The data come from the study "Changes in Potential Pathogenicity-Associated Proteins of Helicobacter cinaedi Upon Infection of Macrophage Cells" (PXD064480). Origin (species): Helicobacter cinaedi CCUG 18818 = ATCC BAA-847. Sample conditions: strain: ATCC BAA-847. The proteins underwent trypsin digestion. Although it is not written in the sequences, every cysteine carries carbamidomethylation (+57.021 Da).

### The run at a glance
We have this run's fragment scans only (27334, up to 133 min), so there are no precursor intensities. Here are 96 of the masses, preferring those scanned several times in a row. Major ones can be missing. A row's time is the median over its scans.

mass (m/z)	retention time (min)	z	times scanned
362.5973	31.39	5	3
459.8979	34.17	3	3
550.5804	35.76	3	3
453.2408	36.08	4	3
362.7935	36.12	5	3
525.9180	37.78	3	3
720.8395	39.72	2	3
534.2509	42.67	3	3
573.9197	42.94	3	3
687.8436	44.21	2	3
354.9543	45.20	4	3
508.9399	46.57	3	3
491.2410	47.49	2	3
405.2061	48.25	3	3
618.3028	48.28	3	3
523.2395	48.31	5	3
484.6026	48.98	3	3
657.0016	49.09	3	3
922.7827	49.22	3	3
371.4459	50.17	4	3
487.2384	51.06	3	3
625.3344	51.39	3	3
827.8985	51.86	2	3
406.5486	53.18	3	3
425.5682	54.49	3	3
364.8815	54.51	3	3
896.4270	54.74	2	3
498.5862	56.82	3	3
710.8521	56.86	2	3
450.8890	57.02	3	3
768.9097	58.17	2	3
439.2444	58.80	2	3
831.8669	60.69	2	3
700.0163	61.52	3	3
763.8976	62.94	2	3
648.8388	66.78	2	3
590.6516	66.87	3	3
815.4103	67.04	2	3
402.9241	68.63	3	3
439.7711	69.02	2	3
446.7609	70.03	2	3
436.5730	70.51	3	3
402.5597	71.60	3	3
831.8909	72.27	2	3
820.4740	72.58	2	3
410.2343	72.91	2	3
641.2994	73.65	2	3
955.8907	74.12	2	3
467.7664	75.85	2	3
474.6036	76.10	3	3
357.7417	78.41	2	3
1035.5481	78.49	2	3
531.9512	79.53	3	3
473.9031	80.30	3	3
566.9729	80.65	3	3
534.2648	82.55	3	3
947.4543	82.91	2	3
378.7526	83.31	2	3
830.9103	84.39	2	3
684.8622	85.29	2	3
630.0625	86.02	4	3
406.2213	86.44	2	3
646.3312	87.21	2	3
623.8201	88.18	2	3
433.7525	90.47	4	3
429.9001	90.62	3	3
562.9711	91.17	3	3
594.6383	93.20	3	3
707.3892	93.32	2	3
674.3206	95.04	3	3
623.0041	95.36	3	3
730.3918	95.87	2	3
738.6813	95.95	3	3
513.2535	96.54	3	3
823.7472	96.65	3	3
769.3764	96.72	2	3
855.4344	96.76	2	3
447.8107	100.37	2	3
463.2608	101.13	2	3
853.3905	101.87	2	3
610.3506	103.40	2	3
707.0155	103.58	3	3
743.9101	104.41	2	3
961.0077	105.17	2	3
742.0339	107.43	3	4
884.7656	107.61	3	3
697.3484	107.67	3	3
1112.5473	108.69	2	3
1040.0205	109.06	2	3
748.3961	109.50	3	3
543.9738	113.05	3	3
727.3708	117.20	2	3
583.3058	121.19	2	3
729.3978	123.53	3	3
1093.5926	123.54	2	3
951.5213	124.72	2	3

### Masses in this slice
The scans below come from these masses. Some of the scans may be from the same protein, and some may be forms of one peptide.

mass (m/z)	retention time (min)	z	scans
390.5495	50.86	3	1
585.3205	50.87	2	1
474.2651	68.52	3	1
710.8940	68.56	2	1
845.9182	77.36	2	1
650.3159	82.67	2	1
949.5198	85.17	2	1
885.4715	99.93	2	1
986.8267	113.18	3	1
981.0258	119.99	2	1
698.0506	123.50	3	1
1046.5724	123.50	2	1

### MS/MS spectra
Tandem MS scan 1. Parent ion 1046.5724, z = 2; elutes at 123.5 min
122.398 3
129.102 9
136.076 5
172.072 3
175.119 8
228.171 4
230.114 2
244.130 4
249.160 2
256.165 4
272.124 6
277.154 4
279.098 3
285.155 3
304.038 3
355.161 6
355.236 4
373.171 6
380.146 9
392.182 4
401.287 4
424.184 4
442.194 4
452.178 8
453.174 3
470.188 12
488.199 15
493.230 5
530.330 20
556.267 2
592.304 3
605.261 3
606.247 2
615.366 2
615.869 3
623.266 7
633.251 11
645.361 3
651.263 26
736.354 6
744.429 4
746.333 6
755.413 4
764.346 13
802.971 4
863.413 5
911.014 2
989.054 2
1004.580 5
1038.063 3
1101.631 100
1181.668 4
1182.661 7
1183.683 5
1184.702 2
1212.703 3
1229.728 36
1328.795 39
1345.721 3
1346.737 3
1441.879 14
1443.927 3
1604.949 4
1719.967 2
Peak annotations:
y1: 175.119
y3: 401.287
y4: 530.330
y5: 645.361
y6: 744.429
y8: 1004.580
y9: 1101.631
y10: 1229.728
y10^2: 615.366
y11: 1328.795
y12: 1441.879
y13: 1604.949
y13^2: 802.971
y14: 1719.967
y15^2: 911.014
y17^2: 989.054
b3: 272.124
b4: 373.171
b5: 488.199
b6: 651.263
b7: 764.346
b8: 863.413
y10-NH3: 1212.703
b4-H2O: 355.161
b5-H2O: 470.188
b6-H2O: 633.251
b7-H2O: 746.333
a3: 244.130
a6: 623.266
a7: 736.354
p-NH3^2: 1038.063
internal VK: 228.171
internal YI-CO: 249.160
internal YI: 277.154
internal DY: 279.098
internal TDY: 380.146
internal DYI: 392.182
internal TDYI: 493.230
immonium Y: 136.076
y10^2 iso1: 615.869
Likeliest peptide: N[Deamidated]GVTDYIVKPFIVDELIR [very high]

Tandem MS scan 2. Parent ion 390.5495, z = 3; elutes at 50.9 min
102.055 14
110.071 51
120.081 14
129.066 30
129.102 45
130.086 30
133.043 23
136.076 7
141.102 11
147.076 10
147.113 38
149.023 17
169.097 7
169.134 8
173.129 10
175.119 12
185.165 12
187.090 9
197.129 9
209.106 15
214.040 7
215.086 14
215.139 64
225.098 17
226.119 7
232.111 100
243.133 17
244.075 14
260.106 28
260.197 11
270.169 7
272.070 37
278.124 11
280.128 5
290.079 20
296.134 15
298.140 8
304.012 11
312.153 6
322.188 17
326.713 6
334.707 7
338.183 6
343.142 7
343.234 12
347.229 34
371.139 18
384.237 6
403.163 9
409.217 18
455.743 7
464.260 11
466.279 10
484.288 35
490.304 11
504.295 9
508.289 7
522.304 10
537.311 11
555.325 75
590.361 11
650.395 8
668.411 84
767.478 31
Peak annotations:
y1: 147.113
y2: 260.197
y3: 347.229
y4: 484.288
y5: 555.325
y6: 668.411
y6^2: 334.707
y7: 767.478
y7^2: 384.237
y8^2: 464.260
b2: 243.133
b3: 403.163
y1-H2O: 129.102
y1-NH3: 130.086
y4-H2O: 466.279
y5-H2O: 537.311
y6-H2O: 650.395
y8-NH3^2: 455.743
a2: 215.139
internal HS: 225.098
internal CV-CO: 232.111
internal CV: 260.106
internal EC-H2O: 272.070
internal AHS-H2O: 278.124
internal EC: 290.079
internal AHS: 296.134
internal IAH: 322.188
internal HSL: 338.183
internal IAHS: 409.217
immonium E: 102.055
immonium H: 110.071
immonium C(cam): 133.043
Likeliest peptide: LECVIAHSLK [very high]

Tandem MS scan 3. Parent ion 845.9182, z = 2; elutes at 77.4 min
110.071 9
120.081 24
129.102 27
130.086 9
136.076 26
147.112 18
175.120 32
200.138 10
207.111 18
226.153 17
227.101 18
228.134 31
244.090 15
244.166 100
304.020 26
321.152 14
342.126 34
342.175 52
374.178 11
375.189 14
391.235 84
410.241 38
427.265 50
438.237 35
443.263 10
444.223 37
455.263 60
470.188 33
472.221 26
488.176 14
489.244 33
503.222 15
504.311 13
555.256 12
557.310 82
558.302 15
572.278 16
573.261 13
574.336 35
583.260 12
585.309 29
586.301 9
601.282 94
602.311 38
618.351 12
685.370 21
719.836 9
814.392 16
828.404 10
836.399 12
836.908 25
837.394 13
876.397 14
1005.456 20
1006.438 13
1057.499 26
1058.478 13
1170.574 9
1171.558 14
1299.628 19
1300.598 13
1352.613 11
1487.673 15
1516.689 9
Peak annotations:
y1: 175.120
y4: 572.278
y5: 685.370
y7^2: 472.221
y8: 1057.499
y9: 1170.574
y10: 1299.628
b8: 1005.456
y2-NH3: 321.152
y4-NH3: 555.256
b3-NH3: 374.178
b4-NH3: 503.222
a2: 207.111
p-H2O^2: 836.399
p-NH3^2: 836.908
immonium F: 120.081
immonium Y: 136.076
Likeliest peptide: AYREINEEISFYR selected as M+1 [very high]

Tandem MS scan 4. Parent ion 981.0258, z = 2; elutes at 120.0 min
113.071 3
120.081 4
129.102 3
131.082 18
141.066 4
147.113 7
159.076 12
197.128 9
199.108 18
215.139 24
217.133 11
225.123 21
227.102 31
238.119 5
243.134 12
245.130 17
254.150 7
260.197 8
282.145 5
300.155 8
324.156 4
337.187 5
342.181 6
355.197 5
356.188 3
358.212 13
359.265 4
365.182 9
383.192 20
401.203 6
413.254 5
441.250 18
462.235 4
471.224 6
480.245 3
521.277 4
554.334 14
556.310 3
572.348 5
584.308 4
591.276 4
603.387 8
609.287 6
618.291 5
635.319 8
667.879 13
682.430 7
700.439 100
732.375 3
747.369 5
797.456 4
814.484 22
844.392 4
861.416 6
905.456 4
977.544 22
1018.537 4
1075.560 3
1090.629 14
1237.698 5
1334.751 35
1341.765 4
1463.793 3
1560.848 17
Peak annotations:
y1: 147.113
y2: 260.197
y3: 359.265
y5: 603.387
y6: 700.439
y7: 814.484
y8: 977.544
y9: 1090.629
y10: 1237.698
y11: 1334.751
y11^2: 667.879
y12: 1463.793
y13: 1560.848
b2: 243.134
b3: 300.155
b4: 401.203
y1-H2O: 129.102
y7-NH3: 797.456
b2-H2O: 225.123
b3-H2O: 282.145
b4-H2O: 383.192
b5-H2O: 480.245
b6-H2O: 609.287
a2: 215.139
internal GT-CO: 131.082
internal GT-H2O: 141.066
internal GT: 159.076
internal TP: 199.108
internal PF-CO: 217.133
internal PE: 227.102
internal PF: 245.130
internal PEP: 324.156
internal PPF: 342.181
internal PFL: 358.212
internal PPFV: 441.250
internal PEPF: 471.224
internal PFLY: 521.277
internal PPFVI: 554.334
internal PEPFL: 584.308
internal PFLYN: 635.319
internal PFLYNP: 732.375
internal PEPFLY: 747.369
immonium F: 120.081
Likeliest peptide: ELGTPEPFLYNPPFVIK [very high]

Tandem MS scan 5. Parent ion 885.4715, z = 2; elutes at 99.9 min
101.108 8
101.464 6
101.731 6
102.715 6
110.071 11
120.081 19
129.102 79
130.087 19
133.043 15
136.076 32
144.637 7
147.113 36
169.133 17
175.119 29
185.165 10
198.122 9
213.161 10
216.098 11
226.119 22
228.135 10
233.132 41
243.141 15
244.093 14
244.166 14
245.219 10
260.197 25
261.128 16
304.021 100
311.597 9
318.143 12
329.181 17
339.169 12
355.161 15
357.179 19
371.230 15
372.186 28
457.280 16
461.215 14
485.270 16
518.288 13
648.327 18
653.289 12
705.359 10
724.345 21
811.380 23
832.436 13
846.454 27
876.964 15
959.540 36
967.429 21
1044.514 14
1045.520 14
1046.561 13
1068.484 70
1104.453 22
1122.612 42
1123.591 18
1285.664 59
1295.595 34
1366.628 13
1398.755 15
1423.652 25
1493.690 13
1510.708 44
Peak annotations:
y1: 147.113
y2: 260.197
y4: 518.288
y7: 846.454
y8: 959.540
y9: 1122.612
y10: 1285.664
y11: 1398.755
b2: 243.141
b3: 372.186
b4: 485.270
b5: 648.327
y1-H2O: 129.102
y1-NH3: 130.087
y3-H2O: 371.230
b2-NH3: 226.119
b3-NH3: 355.161
b12-NH3: 1493.690
a1: 101.108
p-NH3^2: 876.964
internal ITN: 329.181
internal NEI: 357.179
immonium Y: 136.076
Likeliest peptide: KNEIYYITNLEELK [very high]

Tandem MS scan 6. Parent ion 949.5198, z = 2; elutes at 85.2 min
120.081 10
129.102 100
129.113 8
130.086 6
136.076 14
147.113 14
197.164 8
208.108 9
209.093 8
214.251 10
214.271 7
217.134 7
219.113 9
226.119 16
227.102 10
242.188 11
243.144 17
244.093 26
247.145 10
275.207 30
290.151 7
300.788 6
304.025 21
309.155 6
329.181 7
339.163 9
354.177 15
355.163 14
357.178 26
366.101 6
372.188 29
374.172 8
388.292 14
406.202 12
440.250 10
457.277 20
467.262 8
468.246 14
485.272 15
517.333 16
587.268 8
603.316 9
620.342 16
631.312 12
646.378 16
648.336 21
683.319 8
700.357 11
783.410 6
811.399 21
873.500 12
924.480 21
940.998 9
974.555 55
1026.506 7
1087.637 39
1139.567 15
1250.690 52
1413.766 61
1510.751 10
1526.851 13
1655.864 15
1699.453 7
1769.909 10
Relative to scan 5, the neutral mass is about 128.10 Da heavier. The peaks in common include scan 5's b2, b3, b4, b5 and y1. Moved by the same mass: that scan's y2 to 388.292 (y3 here), y4 to 646.378 (y5 here), y7 to 974.555 (y8 here), y8 to 1087.637 (y9 here), y9 to 1250.690 (y10 here).
Peak annotations:
y1: 147.113
y2: 275.207
y3: 388.292
y4: 517.333
y5: 646.378
y7: 873.500
y8: 974.555
y9: 1087.637
y10: 1250.690
y11: 1413.766
y12: 1526.851
y14: 1769.909
b2: 243.144
b3: 372.188
b4: 485.272
b5: 648.336
b6: 811.399
b7: 924.480
b9: 1139.567
b12: 1510.751
y1-H2O: 129.102
y1-NH3: 130.086
b2-NH3: 226.119
b3-H2O: 354.177
b3-NH3: 355.163
b4-H2O: 467.262
b4-NH3: 468.246
b5-NH3: 631.312
a4: 457.277
a5: 620.342
p-NH3^2: 940.998
internal LK: 242.188
internal NE: 244.093
internal ITN: 329.181
internal NEI: 357.178
immonium Y: 136.076
Likeliest peptide: KNEIYYITNLEELKK [very high]

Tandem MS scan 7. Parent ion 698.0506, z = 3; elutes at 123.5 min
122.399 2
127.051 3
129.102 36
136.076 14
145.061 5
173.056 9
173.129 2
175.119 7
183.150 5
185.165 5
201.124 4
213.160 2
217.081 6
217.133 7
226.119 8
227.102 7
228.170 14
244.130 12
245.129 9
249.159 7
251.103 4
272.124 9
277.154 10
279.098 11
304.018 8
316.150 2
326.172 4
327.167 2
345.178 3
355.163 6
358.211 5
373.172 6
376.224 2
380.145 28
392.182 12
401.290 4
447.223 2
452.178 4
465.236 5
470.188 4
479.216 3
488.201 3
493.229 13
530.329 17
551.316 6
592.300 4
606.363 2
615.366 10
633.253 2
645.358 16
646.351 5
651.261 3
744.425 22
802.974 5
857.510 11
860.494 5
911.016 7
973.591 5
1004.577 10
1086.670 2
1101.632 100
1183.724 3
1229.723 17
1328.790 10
The same neutral mass as scan 1, at another charge and at about the same time. Recurring here: that scan's y6, y8, y9, y10, y10^2, y11, y13^2 and y15^2.
Peak annotations:
y1: 175.119
y3: 401.290
y4: 530.329
y5: 645.358
y6: 744.425
y7: 857.510
y8: 1004.577
y9: 1101.632
y9^2: 551.316
y10: 1229.723
y10^2: 615.366
y11: 1328.790
y13^2: 802.974
y14^2: 860.494
y15^2: 911.016
b2: 173.056
b3: 272.124
b4: 373.172
b5: 488.201
b6: 651.261
y10-H2O^2: 606.363
b4-H2O: 355.163
b5-H2O: 470.188
b6-H2O: 633.253
a2: 145.061
a3: 244.130
a4: 345.178
internal VT-CO: 173.129
internal IV-CO: 185.165
internal VT: 201.124
internal IV: 213.160
internal TD: 217.081
internal PF-CO: 217.133
internal VK: 228.170
internal PF: 245.129
internal YI-CO: 249.159
internal DY-CO: 251.103
internal YI: 277.154
internal DY: 279.098
internal VTD: 316.150
internal PFI: 358.211
internal YIV: 376.224
internal TDY: 380.145
internal DYI: 392.182
internal VTDY: 479.216
internal TDYI: 493.229
immonium Y: 136.076
Likeliest peptide: N[Deamidated]GVTDYIVKPFIVDELIR [very high]

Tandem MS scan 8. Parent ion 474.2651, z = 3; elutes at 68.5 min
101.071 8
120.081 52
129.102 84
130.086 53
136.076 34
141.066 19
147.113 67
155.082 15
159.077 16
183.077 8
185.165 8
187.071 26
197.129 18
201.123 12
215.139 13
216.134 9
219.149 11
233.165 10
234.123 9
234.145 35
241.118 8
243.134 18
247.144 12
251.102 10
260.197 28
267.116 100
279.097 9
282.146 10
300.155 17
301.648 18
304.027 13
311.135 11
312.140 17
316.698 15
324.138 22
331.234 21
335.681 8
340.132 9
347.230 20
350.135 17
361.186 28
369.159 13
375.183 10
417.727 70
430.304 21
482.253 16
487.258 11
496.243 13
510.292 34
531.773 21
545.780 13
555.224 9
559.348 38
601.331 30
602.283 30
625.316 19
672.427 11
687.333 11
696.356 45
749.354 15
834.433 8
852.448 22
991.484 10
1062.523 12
Peak annotations:
y1: 147.113
y2: 260.197
y3: 331.234
y4: 430.304
y5: 559.348
y6: 672.427
b4: 487.258
b5: 602.283
b5^2: 301.648
b6: 749.354
b6^2: 375.183
b8: 991.484
b8^2: 496.243
b9^2: 545.780
y1-H2O: 129.102
y1-NH3: 130.086
internal EVA-H2O: 282.146
internal EVA: 300.155
immonium F: 120.081
Likeliest peptide: SDRKDFLEVALK [very high]

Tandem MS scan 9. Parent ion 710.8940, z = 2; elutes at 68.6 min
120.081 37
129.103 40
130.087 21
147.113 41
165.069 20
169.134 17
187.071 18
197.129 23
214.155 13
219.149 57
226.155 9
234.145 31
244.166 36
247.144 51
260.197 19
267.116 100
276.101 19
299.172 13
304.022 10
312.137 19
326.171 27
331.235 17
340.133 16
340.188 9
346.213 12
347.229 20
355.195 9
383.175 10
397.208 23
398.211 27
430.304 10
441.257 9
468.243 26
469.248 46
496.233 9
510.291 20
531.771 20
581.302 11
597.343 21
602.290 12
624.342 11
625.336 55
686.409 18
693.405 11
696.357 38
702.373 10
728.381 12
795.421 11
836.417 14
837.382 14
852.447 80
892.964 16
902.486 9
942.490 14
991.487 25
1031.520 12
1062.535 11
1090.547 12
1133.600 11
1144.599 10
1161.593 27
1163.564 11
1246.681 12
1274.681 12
Same neutral mass as scan 8, at another charge and at about the same time. Recurring here: scan 8's b5, b8, y1, y2, y3 and y4.
Peak annotations:
y1: 147.113
y2: 260.197
y3: 331.235
y4: 430.304
b5: 602.290
b8: 991.487
b9: 1090.547
b10: 1161.593
b10^2: 581.302
b11: 1274.681
y1-H2O: 129.103
y1-NH3: 130.087
b4-H2O: 469.248
a10: 1133.600
a11: 1246.681
immonium F: 120.081
Likeliest peptide: SDRKDFLEVALK [high]

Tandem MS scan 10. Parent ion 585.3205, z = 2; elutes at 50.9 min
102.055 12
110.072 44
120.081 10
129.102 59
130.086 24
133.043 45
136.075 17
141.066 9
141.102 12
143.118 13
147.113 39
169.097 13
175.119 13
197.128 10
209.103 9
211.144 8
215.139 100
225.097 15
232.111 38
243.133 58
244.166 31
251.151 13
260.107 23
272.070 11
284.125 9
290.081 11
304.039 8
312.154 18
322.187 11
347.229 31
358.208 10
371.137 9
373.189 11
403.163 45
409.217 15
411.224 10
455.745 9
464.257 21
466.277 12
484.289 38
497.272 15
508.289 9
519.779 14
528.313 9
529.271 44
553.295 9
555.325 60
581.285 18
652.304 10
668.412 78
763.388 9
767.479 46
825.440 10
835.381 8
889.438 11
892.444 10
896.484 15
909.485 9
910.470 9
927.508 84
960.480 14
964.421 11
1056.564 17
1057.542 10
Same neutral mass as scan 2, in a different charge state and at about the same time. The peaks in common include that scan's b3, y1, y3, y4, y5, y6, y7 and y8^2.
Peak annotations:
y1: 147.113
y3: 347.229
y4: 484.289
y5: 555.325
y6: 668.412
y7: 767.479
y8: 927.508
y8^2: 464.257
b2: 243.133
b3: 403.163
y1-H2O: 129.102
y1-NH3: 130.086
y4-H2O: 466.277
y8-NH3: 910.470
y8-NH3^2: 455.745
y9-H2O^2: 519.779
b8-H2O: 892.444
a2: 215.139
internal AH: 209.103
internal HS: 225.097
internal CV-CO: 232.111
internal CV: 260.107
internal EC-H2O: 272.070
internal EC: 290.081
internal IAH: 322.187
internal CVI: 373.189
internal IAHS: 409.217
immonium E: 102.055
immonium H: 110.072
immonium C(cam): 133.043
Likeliest peptide: LECVIAHSLK [very high]
Likely interfering peptide: LPADM[Oxidation]VVANPK/2 at m/z 585.81, with b2 211.144, y2 244.166, y3 358.208, y5 528.313, y9 960.480, y10 1057.542

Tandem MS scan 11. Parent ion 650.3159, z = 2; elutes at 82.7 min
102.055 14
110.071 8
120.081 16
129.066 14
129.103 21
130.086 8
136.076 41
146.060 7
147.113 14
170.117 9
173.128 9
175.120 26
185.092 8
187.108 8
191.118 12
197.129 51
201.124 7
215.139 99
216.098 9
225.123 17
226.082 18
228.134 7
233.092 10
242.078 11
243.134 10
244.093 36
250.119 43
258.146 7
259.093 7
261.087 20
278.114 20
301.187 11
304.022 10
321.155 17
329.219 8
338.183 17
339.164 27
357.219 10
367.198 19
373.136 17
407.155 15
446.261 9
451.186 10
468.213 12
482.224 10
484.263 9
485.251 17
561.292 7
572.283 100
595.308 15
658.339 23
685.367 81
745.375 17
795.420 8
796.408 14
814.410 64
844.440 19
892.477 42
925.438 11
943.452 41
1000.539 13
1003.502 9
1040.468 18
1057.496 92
Peak annotations:
y1: 175.120
y2: 338.183
y3: 485.251
y4: 572.283
y5: 685.367
y6: 814.410
y7: 943.452
y8: 1057.496
b2: 243.134
y2-NH3: 321.155
y7-H2O: 925.438
y8-NH3: 1040.468
b2-H2O: 225.123
b3-H2O: 339.164
b4-H2O: 468.213
a1: 102.055
a2: 215.139
internal IS-CO: 173.128
internal IS: 201.124
internal NE-CO: 216.098
internal NE-H2O: 226.082
internal IN: 228.134
internal NE: 244.093
internal EE: 259.093
internal NEE: 373.136
immonium F: 120.081
immonium Y: 136.076
Likeliest peptide: EINEEISFYR [very high]

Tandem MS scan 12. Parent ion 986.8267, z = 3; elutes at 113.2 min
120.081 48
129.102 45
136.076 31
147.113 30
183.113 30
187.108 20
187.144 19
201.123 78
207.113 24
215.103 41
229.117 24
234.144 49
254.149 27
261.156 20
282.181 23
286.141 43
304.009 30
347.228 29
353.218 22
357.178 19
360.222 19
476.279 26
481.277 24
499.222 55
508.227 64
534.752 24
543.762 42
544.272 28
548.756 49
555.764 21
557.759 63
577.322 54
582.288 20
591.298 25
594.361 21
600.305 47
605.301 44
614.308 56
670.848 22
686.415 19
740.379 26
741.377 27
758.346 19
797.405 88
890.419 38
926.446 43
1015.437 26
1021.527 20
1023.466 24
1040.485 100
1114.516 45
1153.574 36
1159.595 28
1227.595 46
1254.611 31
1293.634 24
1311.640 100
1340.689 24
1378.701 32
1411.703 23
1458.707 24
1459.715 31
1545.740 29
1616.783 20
Peak annotations:
y1: 147.113
y2: 234.144
y3: 347.228
y4: 476.279
y5: 577.322
y6: 740.379
y7: 797.405
y8: 926.446
y9: 1040.485
y10: 1153.574
y11: 1254.611
y12: 1311.640
y13: 1458.707
y14: 1545.740
y15: 1616.783
b2: 229.117
b3: 357.178
b5: 600.305
b8: 1015.437
b8^2: 508.227
b9: 1114.516
b9^2: 557.759
b10: 1227.595
b10^2: 614.308
b11: 1340.689
b11^2: 670.848
b12: 1411.703
y1-H2O: 129.102
y9-NH3: 1023.466
y12-H2O: 1293.634
b5-H2O: 582.288
b8-H2O^2: 499.222
b9-H2O^2: 548.756
b10-H2O^2: 605.301
b13-NH3^2: 741.377
a2: 201.123
internal DV-CO: 187.108
internal DV: 215.103
immonium F: 120.081
immonium Y: 136.076
y13 iso1: 1459.715
Likeliest peptide: EVQKDHYDVILASFGTINEGYTELSK selected as M+2 [very high]

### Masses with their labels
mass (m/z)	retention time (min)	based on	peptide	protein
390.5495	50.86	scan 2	LECVIAHSLK	Response regulator receiver domain protein (A0AAI8MPE8)
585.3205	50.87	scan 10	LECVIAHSLK	Response regulator receiver domain protein (A0AAI8MPE8)
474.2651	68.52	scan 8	SDRKDFLEVALK	Response regulator receiver domain protein (A0AAI8MPE8)
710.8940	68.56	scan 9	SDRKDFLEVALK	Response regulator receiver domain protein (A0AAI8MPE8)
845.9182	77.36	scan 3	AYREINEEISFYR selected as M+1	Response regulator receiver domain protein (A0AAI8MPE8)
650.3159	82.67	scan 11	EINEEISFYR	Response regulator receiver domain protein (A0AAI8MPE8)
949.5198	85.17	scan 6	KNEIYYITNLEELKK	Response regulator receiver domain protein (A0AAI8MPE8)
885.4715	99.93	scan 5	KNEIYYITNLEELK	Response regulator receiver domain protein (A0AAI8MPE8)
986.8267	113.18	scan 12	EVQKDHYDVILASFGTINEGYTELSK selected as M+2	Response regulator receiver domain protein (A0AAI8MPE8)
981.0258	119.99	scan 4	ELGTPEPFLYNPPFVIK	Response regulator receiver domain protein (A0AAI8MPE8)
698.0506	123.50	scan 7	N[Deamidated]GVTDYIVKPFIVDELIR	Response regulator receiver domain protein (A0AAI8MPE8)
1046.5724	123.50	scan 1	N[Deamidated]GVTDYIVKPFIVDELIR	Response regulator receiver domain protein (A0AAI8MPE8)

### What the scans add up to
- Scans 1, 2, 3, 4, 5, 6, 7, 8, 9, 10, 11 and 12: 9 peptides of Response regulator receiver domain protein (HCBAA847_1799, A0AAI8MPE8). These scans cover residues 25-60, 85-102, 109-121, 130-146 and 188-214 of its 299 residues.